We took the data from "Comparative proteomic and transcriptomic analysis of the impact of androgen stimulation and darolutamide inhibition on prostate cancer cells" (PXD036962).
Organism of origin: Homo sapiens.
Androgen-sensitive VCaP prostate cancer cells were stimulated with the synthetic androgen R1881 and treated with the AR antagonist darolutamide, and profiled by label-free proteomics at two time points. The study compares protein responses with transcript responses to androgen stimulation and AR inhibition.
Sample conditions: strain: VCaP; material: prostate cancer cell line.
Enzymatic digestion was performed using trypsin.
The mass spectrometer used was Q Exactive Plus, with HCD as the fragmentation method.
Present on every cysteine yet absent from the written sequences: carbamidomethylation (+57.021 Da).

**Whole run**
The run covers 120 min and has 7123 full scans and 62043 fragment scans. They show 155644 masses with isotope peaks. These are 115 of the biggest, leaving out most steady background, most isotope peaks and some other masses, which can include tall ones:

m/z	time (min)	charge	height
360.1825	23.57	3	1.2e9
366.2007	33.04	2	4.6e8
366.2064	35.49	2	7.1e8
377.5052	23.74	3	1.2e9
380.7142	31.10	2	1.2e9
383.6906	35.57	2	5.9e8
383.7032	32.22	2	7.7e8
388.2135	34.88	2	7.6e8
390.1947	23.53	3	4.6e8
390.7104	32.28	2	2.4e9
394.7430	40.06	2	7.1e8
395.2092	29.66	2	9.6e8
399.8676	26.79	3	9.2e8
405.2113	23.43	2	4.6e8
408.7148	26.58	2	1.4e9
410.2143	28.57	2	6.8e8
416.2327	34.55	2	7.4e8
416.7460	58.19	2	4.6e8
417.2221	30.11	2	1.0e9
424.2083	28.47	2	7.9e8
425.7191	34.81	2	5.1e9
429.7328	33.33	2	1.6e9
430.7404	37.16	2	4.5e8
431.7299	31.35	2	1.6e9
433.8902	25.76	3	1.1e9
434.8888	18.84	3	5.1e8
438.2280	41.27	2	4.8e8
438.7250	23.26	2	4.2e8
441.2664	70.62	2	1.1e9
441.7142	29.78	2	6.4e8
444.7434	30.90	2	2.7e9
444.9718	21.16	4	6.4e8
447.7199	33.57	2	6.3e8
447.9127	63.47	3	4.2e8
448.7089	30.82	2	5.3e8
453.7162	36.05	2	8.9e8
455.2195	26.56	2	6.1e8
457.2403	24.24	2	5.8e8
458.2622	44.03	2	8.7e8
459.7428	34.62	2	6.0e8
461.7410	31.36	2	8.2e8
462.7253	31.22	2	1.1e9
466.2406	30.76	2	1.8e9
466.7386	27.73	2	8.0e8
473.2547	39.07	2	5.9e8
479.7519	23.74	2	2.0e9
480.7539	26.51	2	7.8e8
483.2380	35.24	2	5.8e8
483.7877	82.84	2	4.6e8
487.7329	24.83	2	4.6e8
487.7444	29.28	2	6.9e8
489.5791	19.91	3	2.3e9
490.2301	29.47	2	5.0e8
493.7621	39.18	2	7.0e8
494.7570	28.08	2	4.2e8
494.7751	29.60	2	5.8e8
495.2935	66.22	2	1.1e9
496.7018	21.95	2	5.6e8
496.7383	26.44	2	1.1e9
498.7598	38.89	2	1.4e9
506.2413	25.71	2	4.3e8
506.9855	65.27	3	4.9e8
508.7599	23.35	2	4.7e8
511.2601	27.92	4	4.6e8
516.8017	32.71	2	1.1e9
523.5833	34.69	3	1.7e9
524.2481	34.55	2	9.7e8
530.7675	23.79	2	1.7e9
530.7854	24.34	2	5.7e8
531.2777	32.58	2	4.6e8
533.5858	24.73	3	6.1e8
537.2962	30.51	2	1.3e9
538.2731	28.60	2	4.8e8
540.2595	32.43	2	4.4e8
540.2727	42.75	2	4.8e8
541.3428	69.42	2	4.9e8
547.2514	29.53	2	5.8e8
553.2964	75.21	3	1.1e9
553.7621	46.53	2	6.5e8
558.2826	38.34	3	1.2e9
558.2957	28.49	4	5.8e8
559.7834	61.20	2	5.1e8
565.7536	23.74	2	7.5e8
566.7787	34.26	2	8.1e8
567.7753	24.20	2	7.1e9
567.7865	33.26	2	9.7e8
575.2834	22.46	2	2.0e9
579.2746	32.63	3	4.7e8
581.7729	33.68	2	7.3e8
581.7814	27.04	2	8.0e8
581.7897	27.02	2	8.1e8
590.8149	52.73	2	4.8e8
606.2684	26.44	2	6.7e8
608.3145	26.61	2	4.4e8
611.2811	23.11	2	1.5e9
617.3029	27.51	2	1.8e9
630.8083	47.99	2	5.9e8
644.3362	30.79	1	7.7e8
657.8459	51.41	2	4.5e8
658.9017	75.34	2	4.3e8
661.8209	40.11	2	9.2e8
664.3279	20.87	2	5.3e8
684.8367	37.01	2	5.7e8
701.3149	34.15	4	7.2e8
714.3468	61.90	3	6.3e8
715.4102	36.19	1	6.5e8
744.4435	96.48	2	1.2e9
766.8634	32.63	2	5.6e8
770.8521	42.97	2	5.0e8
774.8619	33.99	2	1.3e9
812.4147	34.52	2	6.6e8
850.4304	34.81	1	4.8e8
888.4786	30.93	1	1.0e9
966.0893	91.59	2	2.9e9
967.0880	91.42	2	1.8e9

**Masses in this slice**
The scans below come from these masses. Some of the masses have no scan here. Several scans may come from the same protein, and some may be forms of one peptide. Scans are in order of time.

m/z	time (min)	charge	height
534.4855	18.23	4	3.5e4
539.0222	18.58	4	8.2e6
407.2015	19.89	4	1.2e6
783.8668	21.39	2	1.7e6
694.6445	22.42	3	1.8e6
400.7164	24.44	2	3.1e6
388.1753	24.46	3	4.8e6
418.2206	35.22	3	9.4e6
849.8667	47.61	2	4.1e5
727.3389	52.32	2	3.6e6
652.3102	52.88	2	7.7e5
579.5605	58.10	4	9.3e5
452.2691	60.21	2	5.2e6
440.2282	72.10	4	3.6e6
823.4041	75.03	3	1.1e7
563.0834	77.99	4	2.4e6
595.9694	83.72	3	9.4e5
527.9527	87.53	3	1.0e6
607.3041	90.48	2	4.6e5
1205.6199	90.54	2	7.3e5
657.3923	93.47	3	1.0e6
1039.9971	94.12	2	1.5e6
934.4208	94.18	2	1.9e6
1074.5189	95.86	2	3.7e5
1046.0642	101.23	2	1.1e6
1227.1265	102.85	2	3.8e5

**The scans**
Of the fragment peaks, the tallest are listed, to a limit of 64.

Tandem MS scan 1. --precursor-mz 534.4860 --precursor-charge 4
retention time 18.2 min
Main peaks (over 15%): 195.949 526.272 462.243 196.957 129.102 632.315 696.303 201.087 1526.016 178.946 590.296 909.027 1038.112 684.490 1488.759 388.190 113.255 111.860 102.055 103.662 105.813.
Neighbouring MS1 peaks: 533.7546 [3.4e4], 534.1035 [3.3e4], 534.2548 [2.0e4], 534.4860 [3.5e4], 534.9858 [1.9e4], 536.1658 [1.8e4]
Interpretation: unknown

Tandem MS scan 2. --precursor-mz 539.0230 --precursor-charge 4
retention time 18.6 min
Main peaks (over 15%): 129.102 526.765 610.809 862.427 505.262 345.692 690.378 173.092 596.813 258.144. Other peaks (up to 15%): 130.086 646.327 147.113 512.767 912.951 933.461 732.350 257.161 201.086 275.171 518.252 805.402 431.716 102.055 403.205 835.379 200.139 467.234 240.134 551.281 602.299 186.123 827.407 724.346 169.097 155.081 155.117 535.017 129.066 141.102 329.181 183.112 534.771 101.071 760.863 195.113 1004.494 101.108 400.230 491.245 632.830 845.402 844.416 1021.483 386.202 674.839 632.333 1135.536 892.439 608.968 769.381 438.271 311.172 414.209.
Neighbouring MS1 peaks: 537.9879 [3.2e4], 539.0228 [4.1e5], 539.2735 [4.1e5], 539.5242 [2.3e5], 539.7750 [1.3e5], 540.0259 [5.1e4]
Interpretation: KAEGGGGGGRPGAPAAGDGKTEQK, secure, 99%
From: Heterogeneous nuclear ribonucleoprotein U (HNRNPU, Q00839)
Identified fragments:
mz,ion
147.113,y1
275.171,y2
505.262,y4
690.378,y6
345.692,y6++
805.402,y7
403.205,y7++
862.427,y8
431.716,y8++
933.461,y9
467.234,y9++
1004.494,y10
551.281,y11++
912.951,y21++
608.968,y21+++
200.139,b2
329.181,b3
386.202,b4
827.407,b10
414.209,b10++
491.245,b12++
526.765,b13++
610.809,b15++
646.327,b16++
674.839,b17++
732.350,b18++
760.863,b19++
129.102,y1-H2O
130.086,y1-NH3
257.161,y2-H2O
258.144,y2-NH3
844.416,y8-H2O
845.402,y8-NH3
183.112,b2-NH3
311.172,b3-H2O
518.252,b13-NH3++
602.299,b15-NH3++
101.108,a1
534.771,parent-NH3++++
129.066,internal GA
141.102,internal AP-CO
155.081,internal PG
169.097,internal AP
173.092,internal AE-CO
186.123,internal GK
201.086,internal AE
240.134,internal APA
101.071,imm Q
102.055,imm E
535.017,parent-NH3++++ 13C

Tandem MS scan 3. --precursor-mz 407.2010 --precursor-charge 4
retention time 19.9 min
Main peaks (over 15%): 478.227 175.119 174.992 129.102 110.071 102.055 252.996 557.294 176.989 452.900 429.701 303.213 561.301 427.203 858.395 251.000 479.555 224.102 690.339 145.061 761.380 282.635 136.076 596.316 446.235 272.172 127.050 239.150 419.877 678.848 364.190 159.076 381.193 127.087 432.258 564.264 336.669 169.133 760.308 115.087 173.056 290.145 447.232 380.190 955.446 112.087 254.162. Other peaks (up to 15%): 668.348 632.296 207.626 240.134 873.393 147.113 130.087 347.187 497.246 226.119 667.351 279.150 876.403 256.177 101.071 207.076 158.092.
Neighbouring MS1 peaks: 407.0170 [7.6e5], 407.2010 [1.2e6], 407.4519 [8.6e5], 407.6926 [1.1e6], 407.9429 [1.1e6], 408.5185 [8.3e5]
Interpretation: DGPVRPQN[Deamidated]AEEEKR, probable, 90%; DGPVRPQ[Deamidated]NAEEEKR, outside chance, 5%
From: Zinc transporter SLC39A7 (SLC39A7, Q92504)
Identified fragments under the best match:
mz,ion
175.119,y1
303.213,y2
432.258,y3
561.301,y4
690.339,y5
761.380,y6
381.193,y6++
876.403,y7
419.877,y10+++
678.848,y11++
452.900,y11+++
364.190,y12++++
173.056,b2
158.092,y1-NH3
207.626,y3-H2O++
336.669,y5-H2O++
858.395,y7-H2O
429.701,y7-H2O++
145.061,a2
497.246,internal RPQN[Deamidated]
101.071,imm Q
102.055,imm E
112.087,imm R-NH3

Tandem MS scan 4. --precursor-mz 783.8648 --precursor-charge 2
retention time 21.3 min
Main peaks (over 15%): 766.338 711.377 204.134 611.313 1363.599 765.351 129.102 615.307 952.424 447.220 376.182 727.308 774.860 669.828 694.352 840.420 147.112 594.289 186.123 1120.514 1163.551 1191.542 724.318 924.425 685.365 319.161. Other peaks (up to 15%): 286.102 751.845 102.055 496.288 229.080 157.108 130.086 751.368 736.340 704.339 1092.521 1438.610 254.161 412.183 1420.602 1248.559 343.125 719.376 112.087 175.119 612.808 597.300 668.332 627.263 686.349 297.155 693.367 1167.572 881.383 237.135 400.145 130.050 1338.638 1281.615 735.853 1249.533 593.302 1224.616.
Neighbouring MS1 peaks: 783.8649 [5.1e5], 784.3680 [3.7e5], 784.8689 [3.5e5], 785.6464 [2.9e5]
Interpretation: [Formyl]-AEGGGGGGRPGAPAAGDGK, probable, 90%
From: Heterogeneous nuclear ribonucleoprotein U (HNRNPU, Q00839)
Identified fragments:
mz,ion
147.112,y1
204.134,y2
319.161,y3
376.182,y4
447.220,y5
615.307,y7
686.349,y8
840.420,y10
1167.572,y14
1224.616,y15
612.808,y15++
1281.615,y16
1338.638,y17
669.828,y17++
229.080,b2
286.102,b3
343.125,b4
400.145,b5
727.308,b9
881.383,b11
952.424,b12
1120.514,b14
1191.542,b15
1248.559,b16
1363.599,b17
1420.602,b18
129.102,y1-H2O
130.086,y1-NH3
186.123,y2-H2O
597.300,y7-H2O
668.332,y8-H2O
924.425,a12
1092.521,a14
1163.551,a15
774.860,parent-H2O++
254.161,internal RP
297.155,internal GAPA
412.183,internal PAAGD
102.055,imm E
112.087,imm R-NH3

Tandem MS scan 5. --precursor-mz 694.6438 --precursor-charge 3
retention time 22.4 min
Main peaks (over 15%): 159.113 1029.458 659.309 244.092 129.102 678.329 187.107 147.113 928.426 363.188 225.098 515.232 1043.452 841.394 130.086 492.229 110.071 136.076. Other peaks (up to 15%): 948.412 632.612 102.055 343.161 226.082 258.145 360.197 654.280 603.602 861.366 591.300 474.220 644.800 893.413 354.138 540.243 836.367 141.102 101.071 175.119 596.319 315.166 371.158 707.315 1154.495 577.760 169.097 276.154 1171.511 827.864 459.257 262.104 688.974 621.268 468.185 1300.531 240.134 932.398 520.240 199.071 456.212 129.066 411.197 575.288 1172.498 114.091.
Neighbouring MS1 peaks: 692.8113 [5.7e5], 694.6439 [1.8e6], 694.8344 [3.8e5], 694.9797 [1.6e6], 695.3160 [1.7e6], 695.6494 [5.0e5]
Interpretation: SVSHENKEQDSYSVESEK, probable, 90%
From: Histone acetyltransferase KAT6A (KAT6A, Q92794)
Identified fragments:
mz,ion
147.113,y1
276.154,y2
363.188,y3
492.229,y4
591.300,y5
678.329,y6
841.394,y7
928.426,y8
1043.452,y9
1171.511,y10
1300.531,y11
836.367,y14++
603.602,y15+++
948.412,y16++
632.612,y16+++
187.107,b2
411.197,b4
540.243,b5
654.280,b6
456.212,b8++
520.240,b9++
1154.495,b10
577.760,b10++
621.268,b11++
129.102,y1-H2O
130.086,y1-NH3
258.145,y2-H2O
474.220,y4-H2O
827.864,y14-NH3++
169.097,b2-H2O
893.413,b8-H2O
159.113,a2
688.974,parent-NH3+++
225.098,internal SH
226.082,internal EN-H2O
244.092,internal EN
354.138,internal SHE
468.185,internal SHEN
101.071,imm Q
102.055,imm E
110.071,imm H
136.076,imm Y

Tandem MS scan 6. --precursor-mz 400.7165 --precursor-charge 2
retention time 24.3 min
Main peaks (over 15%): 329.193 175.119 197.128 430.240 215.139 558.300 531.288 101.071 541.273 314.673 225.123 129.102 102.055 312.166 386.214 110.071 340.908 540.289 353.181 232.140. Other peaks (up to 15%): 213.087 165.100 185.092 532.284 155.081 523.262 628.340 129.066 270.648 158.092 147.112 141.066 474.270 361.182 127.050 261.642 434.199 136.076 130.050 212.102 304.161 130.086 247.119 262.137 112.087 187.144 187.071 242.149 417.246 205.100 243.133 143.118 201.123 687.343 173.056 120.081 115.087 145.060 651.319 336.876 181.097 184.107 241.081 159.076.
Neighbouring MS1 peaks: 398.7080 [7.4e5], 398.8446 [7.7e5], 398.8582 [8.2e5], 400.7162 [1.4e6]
Interpretation: ELQTPGR, secure, 99%
From: Caspase-8 (CASP8, Q14790)
Identified fragments:
mz,ion
175.119,y1
232.140,y2
329.193,y3
430.240,y4
558.300,y5
243.133,b2
158.092,y1-NH3
312.166,y3-NH3
540.289,y5-H2O
541.273,y5-NH3
270.648,y5-H2O++
225.123,b2-H2O
353.181,b3-H2O
102.055,a1
215.139,a2
155.081,internal PG
242.149,internal LQ
101.071,imm Q
112.087,imm R-NH3

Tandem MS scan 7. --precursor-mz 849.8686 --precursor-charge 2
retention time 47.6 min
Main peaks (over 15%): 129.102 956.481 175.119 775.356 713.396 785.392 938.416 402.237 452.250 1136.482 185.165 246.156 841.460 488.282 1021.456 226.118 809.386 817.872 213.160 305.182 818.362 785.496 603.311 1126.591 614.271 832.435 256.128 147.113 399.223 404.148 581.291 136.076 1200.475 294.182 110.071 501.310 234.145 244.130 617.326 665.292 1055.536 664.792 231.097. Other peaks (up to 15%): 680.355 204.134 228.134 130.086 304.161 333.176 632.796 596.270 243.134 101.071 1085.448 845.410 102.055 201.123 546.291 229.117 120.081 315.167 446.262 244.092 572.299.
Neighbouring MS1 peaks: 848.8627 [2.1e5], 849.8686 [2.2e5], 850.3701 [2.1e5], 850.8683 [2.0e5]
Interpretation: [Formyl]-NLDKDM[Oxidation]YGDDLEAR, probable, 85%; anything else, outside chance, 15%
From: SNW domain-containing protein 1 (SNW1, Q13573)
Identified fragments:
mz,ion
175.119,y1
246.156,y2
488.282,y4
603.311,y5
775.356,y7
938.416,y8
1085.448,y9
1200.475,y10
664.792,y11++
256.128,b2
614.271,b5
1021.456,y9-CH4SO
1136.482,y10-CH4SO
632.796,y11-CH4SO++
596.270,b5-H2O
228.134,a2
102.055,imm E
136.076,imm Y
665.292,y11++ 13C

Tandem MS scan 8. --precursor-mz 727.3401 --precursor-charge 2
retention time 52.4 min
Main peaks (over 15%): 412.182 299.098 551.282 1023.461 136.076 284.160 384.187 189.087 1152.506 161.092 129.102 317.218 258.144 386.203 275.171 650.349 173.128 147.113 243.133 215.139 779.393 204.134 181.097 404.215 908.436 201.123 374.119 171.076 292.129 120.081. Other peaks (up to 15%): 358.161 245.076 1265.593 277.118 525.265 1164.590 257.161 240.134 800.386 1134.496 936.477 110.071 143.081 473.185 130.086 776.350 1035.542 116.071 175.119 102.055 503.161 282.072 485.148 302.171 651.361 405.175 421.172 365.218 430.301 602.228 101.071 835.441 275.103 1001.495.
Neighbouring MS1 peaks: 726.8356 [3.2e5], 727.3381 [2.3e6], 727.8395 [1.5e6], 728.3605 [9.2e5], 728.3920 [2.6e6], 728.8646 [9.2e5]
Interpretation: TSLEDEEVFEQK, secure, 99%
From: Mitochondrial tRNA-specific 2-thiouridylase 1 (TRMU, O75648)
Identified fragments:
mz,ion
147.113,y1
275.171,y2
404.215,y3
551.282,y4
650.349,y5
779.393,y6
908.436,y7
1023.461,y8
1152.506,y9
1265.593,y10
189.087,b2
302.171,b3
129.102,y1-H2O
130.086,y1-NH3
257.161,y2-H2O
258.144,y2-NH3
386.203,y3-H2O
1134.496,y9-H2O
171.076,b2-H2O
284.160,b3-H2O
161.092,a2
173.128,internal SL-CO
201.123,internal SL
215.139,internal LE-CO
243.133,internal LE
245.076,internal ED
277.118,internal FE
358.161,internal LED
374.119,internal EDE
405.175,internal FEQ
473.185,internal DEEV
503.161,internal EDEE
101.071,imm Q
102.055,imm E
120.081,imm F

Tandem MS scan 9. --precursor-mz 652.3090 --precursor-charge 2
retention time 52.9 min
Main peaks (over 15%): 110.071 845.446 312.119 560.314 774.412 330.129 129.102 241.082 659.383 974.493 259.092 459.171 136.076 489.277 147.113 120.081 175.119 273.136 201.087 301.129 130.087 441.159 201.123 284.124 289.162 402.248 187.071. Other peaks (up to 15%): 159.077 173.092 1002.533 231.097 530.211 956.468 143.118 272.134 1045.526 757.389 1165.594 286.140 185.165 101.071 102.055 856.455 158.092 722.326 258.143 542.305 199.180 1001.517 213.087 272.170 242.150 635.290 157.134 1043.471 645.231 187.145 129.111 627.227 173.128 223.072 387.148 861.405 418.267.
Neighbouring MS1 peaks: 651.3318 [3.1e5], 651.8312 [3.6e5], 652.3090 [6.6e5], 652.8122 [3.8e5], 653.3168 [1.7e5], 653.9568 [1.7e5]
Interpretation: [Formyl]-ETAEADVASLNR, probable, 90%
From: Isoform 2 of Tropomyosin alpha-1 chain (TPM1, P09493-2) (or a close relative)
Identified fragments:
mz,ion
175.119,y1
289.162,y2
402.248,y3
489.277,y4
560.314,y5
659.383,y6
774.412,y7
845.446,y8
974.493,y9
1045.526,y10
259.092,b2
330.129,b3
459.171,b4
530.211,b5
645.231,b6
158.092,y1-NH3
272.134,y2-NH3
542.305,y5-H2O
757.389,y7-NH3
241.082,b2-H2O
312.119,b3-H2O
441.159,b4-H2O
627.227,b6-H2O
231.097,a2
159.077,internal AS
173.092,internal TA
173.128,internal SL-CO
187.071,internal AD
201.087,internal AE
201.123,internal SL
258.143,internal VAS
286.140,internal ADV
387.148,internal AEAD
102.055,imm E

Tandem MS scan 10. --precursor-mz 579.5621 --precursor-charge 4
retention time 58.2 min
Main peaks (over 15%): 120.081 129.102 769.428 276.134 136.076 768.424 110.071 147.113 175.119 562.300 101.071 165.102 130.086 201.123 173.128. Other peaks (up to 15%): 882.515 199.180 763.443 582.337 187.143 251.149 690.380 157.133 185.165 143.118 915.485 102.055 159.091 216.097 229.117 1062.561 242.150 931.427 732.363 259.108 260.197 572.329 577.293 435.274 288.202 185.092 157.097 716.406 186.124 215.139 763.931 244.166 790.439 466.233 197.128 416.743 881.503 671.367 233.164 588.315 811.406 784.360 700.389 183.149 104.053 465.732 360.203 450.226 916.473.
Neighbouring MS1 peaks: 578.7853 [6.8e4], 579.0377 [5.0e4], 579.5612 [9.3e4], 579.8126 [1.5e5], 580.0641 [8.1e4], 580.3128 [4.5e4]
Interpretation: SPLHHAQQLQLFSQQHFLR, secure, 99%
From: Trinucleotide repeat-containing gene 18 protein (TNRC18, O15417)
Identified fragments:
mz,ion
175.119,y1
288.202,y2
435.274,y3
572.329,y4
700.389,y5
915.485,y7
1062.561,y8
588.315,y9++
185.092,b2
450.226,b8++
811.406,y6-NH3
157.097,a2
101.071,imm Q
110.071,imm H
120.081,imm F

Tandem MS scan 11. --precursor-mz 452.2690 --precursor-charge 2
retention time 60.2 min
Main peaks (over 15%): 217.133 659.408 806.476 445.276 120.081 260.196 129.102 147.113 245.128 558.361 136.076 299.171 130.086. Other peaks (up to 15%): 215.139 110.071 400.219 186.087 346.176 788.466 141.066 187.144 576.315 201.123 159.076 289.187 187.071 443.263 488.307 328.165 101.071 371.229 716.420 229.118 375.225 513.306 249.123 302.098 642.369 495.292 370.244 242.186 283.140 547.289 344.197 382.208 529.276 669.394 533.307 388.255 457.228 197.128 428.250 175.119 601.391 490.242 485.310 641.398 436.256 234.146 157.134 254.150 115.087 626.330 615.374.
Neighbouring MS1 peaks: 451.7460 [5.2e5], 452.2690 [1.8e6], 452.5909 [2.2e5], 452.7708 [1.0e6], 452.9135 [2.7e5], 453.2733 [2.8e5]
Interpretation: PFTLGQLK, secure, 99%
From: Apoptotic chromatin condensation inducer in the nucleus (ACIN1, Q9UKV3)
Identified fragments:
mz,ion
147.113,y1
260.196,y2
388.255,y3
445.276,y4
558.361,y5
659.408,y6
806.476,y7
245.128,b2
346.176,b3
129.102,y1-H2O
130.086,y1-NH3
242.186,y2-H2O
370.244,y3-H2O
371.229,y3-NH3
428.250,y4-NH3
641.398,y6-H2O
788.466,y7-H2O
328.165,b3-H2O
626.330,b6-H2O
217.133,a2
443.263,parent-H2O++
186.087,internal GQ
187.144,internal TL-CO
197.128,internal TL-H2O
215.139,internal TL
249.123,internal FT
299.171,internal LGQ
400.219,internal TLGQ
101.071,imm Q
120.081,imm F

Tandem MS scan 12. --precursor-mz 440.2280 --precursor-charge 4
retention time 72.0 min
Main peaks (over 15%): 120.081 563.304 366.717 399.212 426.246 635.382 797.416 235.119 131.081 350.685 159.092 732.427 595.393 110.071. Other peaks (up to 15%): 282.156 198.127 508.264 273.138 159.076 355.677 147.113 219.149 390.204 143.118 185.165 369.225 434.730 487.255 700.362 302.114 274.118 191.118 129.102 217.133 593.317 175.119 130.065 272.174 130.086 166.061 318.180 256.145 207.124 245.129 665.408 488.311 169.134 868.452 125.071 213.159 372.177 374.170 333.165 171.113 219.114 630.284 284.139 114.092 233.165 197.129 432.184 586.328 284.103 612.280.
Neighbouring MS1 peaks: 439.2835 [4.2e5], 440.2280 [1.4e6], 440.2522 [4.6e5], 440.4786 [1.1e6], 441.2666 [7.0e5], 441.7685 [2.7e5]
Interpretation: SADWLGLFAPHHGPPR, secure, 99%
From: Acyl-coenzyme A diphosphatase NUDT19 (NUDT19, A8MXV4)
Identified fragments:
mz,ion
175.119,y1
272.174,y2
369.225,y3
426.246,y4
563.304,y5
282.156,y5++
700.362,y6
350.685,y6++
797.416,y7
399.212,y7++
868.452,y8
434.730,y8++
508.264,y9++
593.317,y11++
159.076,b2
630.284,b6
612.280,b6-H2O
131.081,a2
143.118,internal LG-CO
171.113,internal LG
191.118,internal FA-CO
207.124,internal PH-CO
219.114,internal FA
235.119,internal PH
274.118,internal DW-CO
302.114,internal DW
318.180,internal GLF
372.177,internal PHH
110.071,imm H
120.081,imm F
159.092,imm W

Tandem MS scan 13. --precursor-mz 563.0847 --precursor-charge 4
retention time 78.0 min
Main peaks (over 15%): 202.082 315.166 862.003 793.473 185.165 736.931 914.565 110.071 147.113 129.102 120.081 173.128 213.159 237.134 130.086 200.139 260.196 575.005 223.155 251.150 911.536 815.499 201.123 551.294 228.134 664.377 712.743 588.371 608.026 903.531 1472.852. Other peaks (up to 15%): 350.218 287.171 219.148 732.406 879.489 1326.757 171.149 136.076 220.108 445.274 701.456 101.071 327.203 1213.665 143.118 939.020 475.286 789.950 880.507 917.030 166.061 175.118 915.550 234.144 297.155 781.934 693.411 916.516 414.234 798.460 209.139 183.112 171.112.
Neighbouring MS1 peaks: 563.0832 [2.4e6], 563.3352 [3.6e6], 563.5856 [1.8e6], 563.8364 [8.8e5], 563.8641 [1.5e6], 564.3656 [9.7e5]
Relative to scan 11, the neutral mass is about 1345.79 Da heavier. Shared peaks include that scan's y1, y2 and y4.
Interpretation: ISNIVHISNLVRPFTLGQLK, secure, 99%
From: Apoptotic chromatin condensation inducer in the nucleus (ACIN1, Q9UKV3)
Identified fragments:
mz,ion
147.113,y1
260.196,y2
445.274,y4
903.531,y8
693.411,y12++
1472.852,y13
736.931,y13++
793.473,y14++
862.003,y15++
575.005,y15+++
911.536,y16++
608.026,y16+++
712.743,y19+++
201.123,b2
315.166,b3
664.377,b6
129.102,y1-H2O
130.086,y1-NH3
183.112,b2-H2O
297.155,b3-H2O
173.128,a2
287.171,a3
143.118,internal LG-CO
171.112,internal LG
185.165,internal IV-CO
200.139,internal NI-CO
202.082,internal SN
209.139,internal VH-CO
213.159,internal IV
223.155,internal HI-CO
228.134,internal NI
237.134,internal VH
251.150,internal HI
327.203,internal NIV
350.218,internal IVH
414.234,internal SNIV
101.071,imm Q
110.071,imm H
120.081,imm F

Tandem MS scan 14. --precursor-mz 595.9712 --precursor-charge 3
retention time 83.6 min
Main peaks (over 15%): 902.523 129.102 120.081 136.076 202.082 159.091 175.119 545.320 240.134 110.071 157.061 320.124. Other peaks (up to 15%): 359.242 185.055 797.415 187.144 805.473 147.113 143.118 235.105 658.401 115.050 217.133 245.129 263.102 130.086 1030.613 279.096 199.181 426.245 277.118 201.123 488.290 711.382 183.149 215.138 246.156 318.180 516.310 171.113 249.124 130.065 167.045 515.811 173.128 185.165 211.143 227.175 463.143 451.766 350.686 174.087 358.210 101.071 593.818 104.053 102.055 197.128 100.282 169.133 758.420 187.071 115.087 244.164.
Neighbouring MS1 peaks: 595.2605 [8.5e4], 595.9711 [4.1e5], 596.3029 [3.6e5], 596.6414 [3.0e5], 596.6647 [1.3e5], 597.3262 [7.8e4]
Interpretation: unassigned

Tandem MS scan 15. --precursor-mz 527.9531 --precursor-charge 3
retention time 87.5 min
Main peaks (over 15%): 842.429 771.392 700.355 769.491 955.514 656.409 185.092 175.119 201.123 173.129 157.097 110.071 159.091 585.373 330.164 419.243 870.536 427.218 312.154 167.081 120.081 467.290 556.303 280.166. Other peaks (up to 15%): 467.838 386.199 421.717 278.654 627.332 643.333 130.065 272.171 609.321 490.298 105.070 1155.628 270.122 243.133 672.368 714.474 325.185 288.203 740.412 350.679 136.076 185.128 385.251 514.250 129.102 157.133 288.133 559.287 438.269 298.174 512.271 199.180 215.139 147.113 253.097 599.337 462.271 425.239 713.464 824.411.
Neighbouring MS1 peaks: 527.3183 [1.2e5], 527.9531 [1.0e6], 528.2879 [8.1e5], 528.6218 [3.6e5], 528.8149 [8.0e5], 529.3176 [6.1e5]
Interpretation: PSLESLLAAGSHMLR, secure, 99%
From: Trinucleotide repeat-containing gene 18 protein (TNRC18, O15417)
Identified fragments:
mz,ion
175.119,y1
288.203,y2
419.243,y3
556.303,y4
278.654,y4++
643.333,y5
700.355,y6
350.679,y6++
771.392,y7
386.199,y7++
842.429,y8
421.717,y8++
955.514,y9
1155.628,y11
185.092,b2
298.174,b3
427.218,b4
514.250,b5
627.332,b6
740.412,b7
824.411,y8-H2O
167.081,b2-H2O
280.166,b3-H2O
609.321,b6-H2O
157.097,a2
599.337,a6
157.133,internal LA-CO
173.129,internal SL-CO
185.128,internal LA
201.123,internal SL
215.139,internal LE-CO
243.133,internal LE
312.154,internal SLE-H2O
330.164,internal SLE
110.071,imm H

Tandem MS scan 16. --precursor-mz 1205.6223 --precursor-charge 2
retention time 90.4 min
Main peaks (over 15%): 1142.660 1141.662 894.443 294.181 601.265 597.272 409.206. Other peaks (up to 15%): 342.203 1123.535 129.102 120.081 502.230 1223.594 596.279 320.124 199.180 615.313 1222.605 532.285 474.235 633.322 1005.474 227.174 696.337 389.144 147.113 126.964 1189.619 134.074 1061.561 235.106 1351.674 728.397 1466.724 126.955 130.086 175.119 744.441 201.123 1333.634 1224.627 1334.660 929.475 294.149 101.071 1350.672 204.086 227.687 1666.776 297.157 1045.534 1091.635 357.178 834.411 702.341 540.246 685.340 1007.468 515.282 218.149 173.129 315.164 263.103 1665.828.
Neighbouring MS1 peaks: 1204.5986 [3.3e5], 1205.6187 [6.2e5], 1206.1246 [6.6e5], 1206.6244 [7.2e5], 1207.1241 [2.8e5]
Interpretation: LLDFGSLSNLQVTQPTVGMN[Deamidated]FK, secure, 99%
From: Small ribosomal subunit protein eS17 (RPS17, P08708)
Identified fragments:
mz,ion
147.113,y1
294.181,y2
409.206,y3
540.246,y4
597.272,y5
696.337,y6
894.443,y8
1123.535,y10
1222.605,y11
1350.672,y12
227.174,b2
342.203,b3
633.322,b6
129.102,y1-H2O
130.086,y1-NH3
1005.474,y9-NH3
1333.634,y12-NH3
615.313,b6-H2O
728.397,b7-H2O
929.475,b9-H2O
199.180,a2
297.157,internal LSN-H2O
315.164,internal LSN
320.124,internal DFG
601.265,internal PTVGMN[Deamidated]
101.071,imm Q
120.081,imm F
1351.674,y12 13C

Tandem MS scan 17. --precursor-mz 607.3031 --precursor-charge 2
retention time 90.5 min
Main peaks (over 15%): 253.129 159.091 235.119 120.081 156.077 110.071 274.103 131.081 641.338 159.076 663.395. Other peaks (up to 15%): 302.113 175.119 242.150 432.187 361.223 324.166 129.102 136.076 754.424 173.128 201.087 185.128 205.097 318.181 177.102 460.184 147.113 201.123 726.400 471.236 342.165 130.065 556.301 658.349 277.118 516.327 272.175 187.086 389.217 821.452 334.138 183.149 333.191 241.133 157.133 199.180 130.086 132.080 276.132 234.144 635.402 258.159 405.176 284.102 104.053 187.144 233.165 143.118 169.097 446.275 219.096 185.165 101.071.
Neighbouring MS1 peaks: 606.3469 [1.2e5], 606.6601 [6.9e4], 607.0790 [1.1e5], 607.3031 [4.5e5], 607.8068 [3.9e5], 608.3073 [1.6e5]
Against scan 12, the neutral mass is about 544.29 Da lighter. Recurring here: that scan's b2. Moved by the same mass: that scan's y6 to 156.077 (y1 here), y7 to 253.129 (y2 here), y8 to 324.166 (y3 here).
Interpretation: SADWLGLFAPH, secure, 99%
From: Acyl-coenzyme A diphosphatase NUDT19 (NUDT19, A8MXV4)
Identified fragments:
mz,ion
156.077,y1
253.129,y2
324.166,y3
471.236,y4
641.338,y6
754.424,y7
159.076,b2
274.103,b3
460.184,b4
235.119,y2-H2O
131.081,a2
432.187,a4
169.097,internal AP
302.113,internal DW
318.181,internal GLF
389.217,internal GLFA
110.071,imm H
120.081,imm F
159.091,imm W

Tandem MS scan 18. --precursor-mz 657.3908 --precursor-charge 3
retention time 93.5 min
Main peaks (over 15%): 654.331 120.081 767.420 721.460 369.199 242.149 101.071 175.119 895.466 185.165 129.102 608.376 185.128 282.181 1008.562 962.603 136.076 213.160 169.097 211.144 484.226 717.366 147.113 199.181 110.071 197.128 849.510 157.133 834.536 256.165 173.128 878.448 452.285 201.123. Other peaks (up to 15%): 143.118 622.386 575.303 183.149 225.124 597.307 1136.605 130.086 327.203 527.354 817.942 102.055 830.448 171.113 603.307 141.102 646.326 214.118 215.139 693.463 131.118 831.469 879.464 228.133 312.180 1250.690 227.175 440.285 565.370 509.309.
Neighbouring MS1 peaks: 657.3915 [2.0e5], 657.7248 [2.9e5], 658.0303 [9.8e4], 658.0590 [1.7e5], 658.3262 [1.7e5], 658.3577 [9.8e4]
Interpretation: LPALGLGVLQLQLGLDGHR, secure, 98%
From: Alpha-mannosidase 2x (MAN2A2, P49641)
Identified fragments:
mz,ion
175.119,y1
312.180,y2
369.199,y3
484.226,y4
597.307,y5
654.331,y6
767.420,y7
895.466,y8
1008.562,y9
1136.605,y10
211.144,b2
282.181,b3
452.285,b5
565.370,b6
622.386,b7
721.460,b8
834.536,b9
962.603,b10
878.448,y8-NH3
183.149,a2
693.463,a8
141.102,internal PA-CO
143.118,internal LG-CO
157.133,internal AL-CO
169.097,internal PA
171.113,internal LG
185.128,internal AL
185.165,internal VL-CO
213.160,internal VL
228.133,internal GLG
242.149,internal LQ
327.203,internal GLGV
509.309,internal PALGLG
101.071,imm Q
110.071,imm H

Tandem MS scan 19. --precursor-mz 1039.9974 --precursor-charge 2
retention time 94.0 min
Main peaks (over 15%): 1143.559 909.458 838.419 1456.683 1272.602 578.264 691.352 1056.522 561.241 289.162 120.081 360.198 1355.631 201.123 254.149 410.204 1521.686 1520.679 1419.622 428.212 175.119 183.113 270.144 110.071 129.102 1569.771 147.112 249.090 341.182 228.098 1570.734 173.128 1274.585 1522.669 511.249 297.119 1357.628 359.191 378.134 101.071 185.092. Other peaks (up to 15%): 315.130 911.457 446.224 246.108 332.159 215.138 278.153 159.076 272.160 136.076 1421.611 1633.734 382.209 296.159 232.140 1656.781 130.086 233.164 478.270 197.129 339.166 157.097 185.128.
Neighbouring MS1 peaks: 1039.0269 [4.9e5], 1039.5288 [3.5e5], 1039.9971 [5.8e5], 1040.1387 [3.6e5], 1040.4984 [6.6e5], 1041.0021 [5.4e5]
Interpretation: LSASSLTM[Oxidation]ESFAFLW[Dioxidation]AGGR, probable, 90%
From: Heterogeneous nuclear ribonucleoprotein U (HNRNPU, Q00839)
Identified fragments:
mz,ion
175.119,y1
232.140,y2
289.162,y3
360.198,y4
578.264,y5
691.352,y6
838.419,y7
909.458,y8
1056.522,y9
1143.559,y10
1272.602,y11
1419.622,y12
1520.679,y13
201.123,b2
272.160,b3
359.191,b4
446.224,b5
561.241,y5-NH3
1355.631,y12-CH4SO
1456.683,y13-CH4SO
1569.771,y14-CH4SO
183.113,b2-H2O
254.149,b3-H2O
341.182,b4-H2O
428.212,b5-H2O
173.128,a2
159.076,internal SA
197.129,internal LT-H2O
215.138,internal LT
228.098,internal SAS-H2O
246.108,internal SAS
249.090,internal TM[Oxidation]
332.159,internal LW[Dioxidation]
378.134,internal TM[Oxidation]E
120.081,imm F
1521.686,y13 13C

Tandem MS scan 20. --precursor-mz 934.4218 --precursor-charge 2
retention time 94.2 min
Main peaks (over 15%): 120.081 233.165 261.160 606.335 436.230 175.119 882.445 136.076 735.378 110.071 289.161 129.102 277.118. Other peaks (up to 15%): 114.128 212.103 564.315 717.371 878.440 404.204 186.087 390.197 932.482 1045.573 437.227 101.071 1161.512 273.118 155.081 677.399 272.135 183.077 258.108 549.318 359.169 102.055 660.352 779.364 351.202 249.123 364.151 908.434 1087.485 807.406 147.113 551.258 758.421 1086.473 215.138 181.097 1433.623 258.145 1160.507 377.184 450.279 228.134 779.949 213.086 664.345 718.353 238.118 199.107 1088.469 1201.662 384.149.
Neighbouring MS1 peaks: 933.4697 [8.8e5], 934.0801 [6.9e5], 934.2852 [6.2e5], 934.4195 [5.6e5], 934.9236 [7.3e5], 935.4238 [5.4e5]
Interpretation: M[Oxidation]KSEYSSYPDIN[Deamidated]FNR, uncertain, 60%; anything else, uncertain, 40%
From: Poly(ADP-ribose) glycohydrolase (PARG, Q86W56), if the peptide is right
Identified fragments:
mz,ion
175.119,y1
289.161,y2
436.230,y3
551.258,y4
664.345,y5
779.364,y6
272.135,y2-NH3
102.055,imm E
120.081,imm F
136.076,imm Y

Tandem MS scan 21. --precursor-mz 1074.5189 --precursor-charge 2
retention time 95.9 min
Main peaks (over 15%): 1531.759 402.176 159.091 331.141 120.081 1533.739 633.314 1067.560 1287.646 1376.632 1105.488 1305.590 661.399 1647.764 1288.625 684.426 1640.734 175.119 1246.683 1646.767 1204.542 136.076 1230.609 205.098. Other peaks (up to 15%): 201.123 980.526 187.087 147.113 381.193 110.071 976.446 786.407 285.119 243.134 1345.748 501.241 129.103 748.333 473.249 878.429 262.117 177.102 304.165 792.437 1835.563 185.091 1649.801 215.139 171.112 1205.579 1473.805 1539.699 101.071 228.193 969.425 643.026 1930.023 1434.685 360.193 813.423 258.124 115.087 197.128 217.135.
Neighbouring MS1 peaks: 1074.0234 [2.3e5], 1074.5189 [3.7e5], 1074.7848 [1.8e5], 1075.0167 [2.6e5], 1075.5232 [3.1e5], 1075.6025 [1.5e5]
Interpretation: SGWAVDPFGYSSTMPYLLR selected as M+1, secure, 99%
From: Alpha-mannosidase 2x (MAN2A2, P49641)
Identified fragments:
mz,ion
175.119,y1
661.399,y5
792.437,y6
980.526,y8
1067.560,y9
1230.609,y10
1287.646,y11
1434.685,y12
1531.759,y13
1646.767,y14
331.141,b3
402.176,b4
501.241,b5
473.249,a5
171.112,internal AV
177.102,internal FG-CO
205.098,internal FG
258.124,internal WA
120.081,imm F
136.076,imm Y
159.091,imm W
1647.764,y14 13C

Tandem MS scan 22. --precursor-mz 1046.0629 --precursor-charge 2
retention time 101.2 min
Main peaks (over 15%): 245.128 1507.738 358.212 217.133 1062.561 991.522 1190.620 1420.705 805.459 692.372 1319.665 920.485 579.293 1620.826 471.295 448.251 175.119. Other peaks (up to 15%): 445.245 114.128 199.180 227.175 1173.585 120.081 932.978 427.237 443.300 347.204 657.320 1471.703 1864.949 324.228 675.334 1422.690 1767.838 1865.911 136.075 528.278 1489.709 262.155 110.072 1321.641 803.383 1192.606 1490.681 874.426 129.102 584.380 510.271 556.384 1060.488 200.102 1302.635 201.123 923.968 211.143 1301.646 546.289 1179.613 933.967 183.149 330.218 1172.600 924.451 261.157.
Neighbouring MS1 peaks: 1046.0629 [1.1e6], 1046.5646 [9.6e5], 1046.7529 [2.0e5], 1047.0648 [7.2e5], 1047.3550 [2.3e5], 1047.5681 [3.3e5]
Interpretation: ILPFLSTEQAADILMTTAR, secure, 99%
From: Protein PAT1 homolog 1 (PATL1, Q86TB9)
Identified fragments:
mz,ion
175.119,y1
347.204,y3
448.251,y4
579.293,y5
692.372,y6
805.459,y7
920.485,y8
991.522,y9
1062.561,y10
1190.620,y11
1319.665,y12
1420.705,y13
1507.738,y14
1620.826,y15
1864.949,y17
932.978,y17++
227.175,b2
324.228,b3
471.295,b4
584.380,b5
1172.600,y11-H2O
1173.585,y11-NH3
1301.646,y12-H2O
1302.635,y12-NH3
923.968,y17-H2O++
199.180,a2
443.300,a4
556.384,a5
183.149,internal LP-CO
200.102,internal QA
201.123,internal LS
211.143,internal LP
217.133,internal PF-CO
245.128,internal PF
261.157,internal FL
358.212,internal LPF
445.245,internal PFLS
546.289,internal PFLST
675.334,internal PFLSTE
120.081,imm F

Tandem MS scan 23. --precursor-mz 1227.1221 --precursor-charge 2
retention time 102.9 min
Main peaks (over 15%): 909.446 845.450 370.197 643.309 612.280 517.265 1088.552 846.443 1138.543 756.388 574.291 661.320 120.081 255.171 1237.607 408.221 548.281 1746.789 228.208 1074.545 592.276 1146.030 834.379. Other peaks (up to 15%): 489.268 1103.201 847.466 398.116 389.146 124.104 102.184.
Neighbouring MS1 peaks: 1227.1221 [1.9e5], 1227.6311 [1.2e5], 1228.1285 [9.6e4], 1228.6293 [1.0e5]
Interpretation: [Formyl]-LLDFGSLSNLQVTQPTVGM[Oxidation]NFK, probable, 90%
From: Small ribosomal subunit protein eS17 (RPS17, P08708)
Identified fragments:
mz,ion
408.221,y3
612.280,y5
909.446,y8
1138.543,y10
1237.607,y11
255.171,b2
370.197,b3
517.265,b4
574.291,b5
661.320,b6
1088.552,b10
548.281,y5-CH4SO
845.450,y8-CH4SO
643.309,b6-H2O
756.388,b7-H2O
489.268,a4
120.081,imm F

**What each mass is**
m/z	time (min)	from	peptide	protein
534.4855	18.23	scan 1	unlabelled	-
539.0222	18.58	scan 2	KAEGGGGGGRPGAPAAGDGKTEQK	HNRNPU
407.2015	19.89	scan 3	DGPVRPQN[Deamidated]AEEEKR (site uncertain)	SLC39A7
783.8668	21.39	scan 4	[Formyl]-AEGGGGGGRPGAPAAGDGK	HNRNPU
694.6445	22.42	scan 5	SVSHENKEQDSYSVESEK	KAT6A
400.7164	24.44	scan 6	ELQTPGR	CASP8
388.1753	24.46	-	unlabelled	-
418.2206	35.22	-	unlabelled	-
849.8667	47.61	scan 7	[Formyl]-NLDKDM[Oxidation]YGDDLEAR	SNW1
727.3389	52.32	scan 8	TSLEDEEVFEQK	TRMU
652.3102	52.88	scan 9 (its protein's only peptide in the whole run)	[Formyl]-ETAEADVASLNR	TPM1 (or a close relative) (rests on one peptide)
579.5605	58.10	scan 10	SPLHHAQQLQLFSQQHFLR	TNRC18
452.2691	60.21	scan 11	PFTLGQLK	ACIN1
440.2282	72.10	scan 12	SADWLGLFAPHHGPPR	NUDT19
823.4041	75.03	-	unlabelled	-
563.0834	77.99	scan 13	ISNIVHISNLVRPFTLGQLK	ACIN1
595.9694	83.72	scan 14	unlabelled	-
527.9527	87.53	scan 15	PSLESLLAAGSHMLR	TNRC18
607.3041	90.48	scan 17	SADWLGLFAPH	NUDT19
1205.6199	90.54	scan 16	LLDFGSLSNLQVTQPTVGMN[Deamidated]FK	RPS17
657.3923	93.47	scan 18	LPALGLGVLQLQLGLDGHR	MAN2A2
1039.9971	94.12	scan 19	LSASSLTM[Oxidation]ESFAFLW[Dioxidation]AGGR	HNRNPU
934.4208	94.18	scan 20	M[Oxidation]KSEYSSYPDIN[Deamidated]FNR (uncertain)	PARG, if the peptide is right
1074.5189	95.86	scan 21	SGWAVDPFGYSSTMPYLLR selected as M+1	MAN2A2
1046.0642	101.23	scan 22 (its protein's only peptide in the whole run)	ILPFLSTEQAADILMTTAR	PATL1 (rests on one peptide)
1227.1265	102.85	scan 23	[Formyl]-LLDFGSLSNLQVTQPTVGM[Oxidation]NFK	RPS17

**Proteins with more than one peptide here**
- Scans 2, 4 and 19: 3 peptides of Heterogeneous nuclear ribonucleoprotein U (HNRNPU, Q00839). These scans cover residues 215-238 and 306-324 of its 825 residues.
- Scans 10 and 15: 2 peptides of Trinucleotide repeat-containing gene 18 protein (TNRC18, O15417). These scans cover residues 891-909 and 1416-1430 of its 2968 residues.
- Scans 11 and 13: 2 peptides of Apoptotic chromatin condensation inducer in the nucleus (ACIN1, Q9UKV3). These scans cover residues 1010-1029 of its 1341 residues.
- Scans 12 and 17: 2 peptides of Acyl-coenzyme A diphosphatase NUDT19 (NUDT19, A8MXV4). These scans cover residues 73-88 of its 375 residues.
- Scans 18 and 21: 2 peptides of Alpha-mannosidase 2x (MAN2A2, P49641). These scans cover residues 284-302 and 710-728 of its 1150 residues.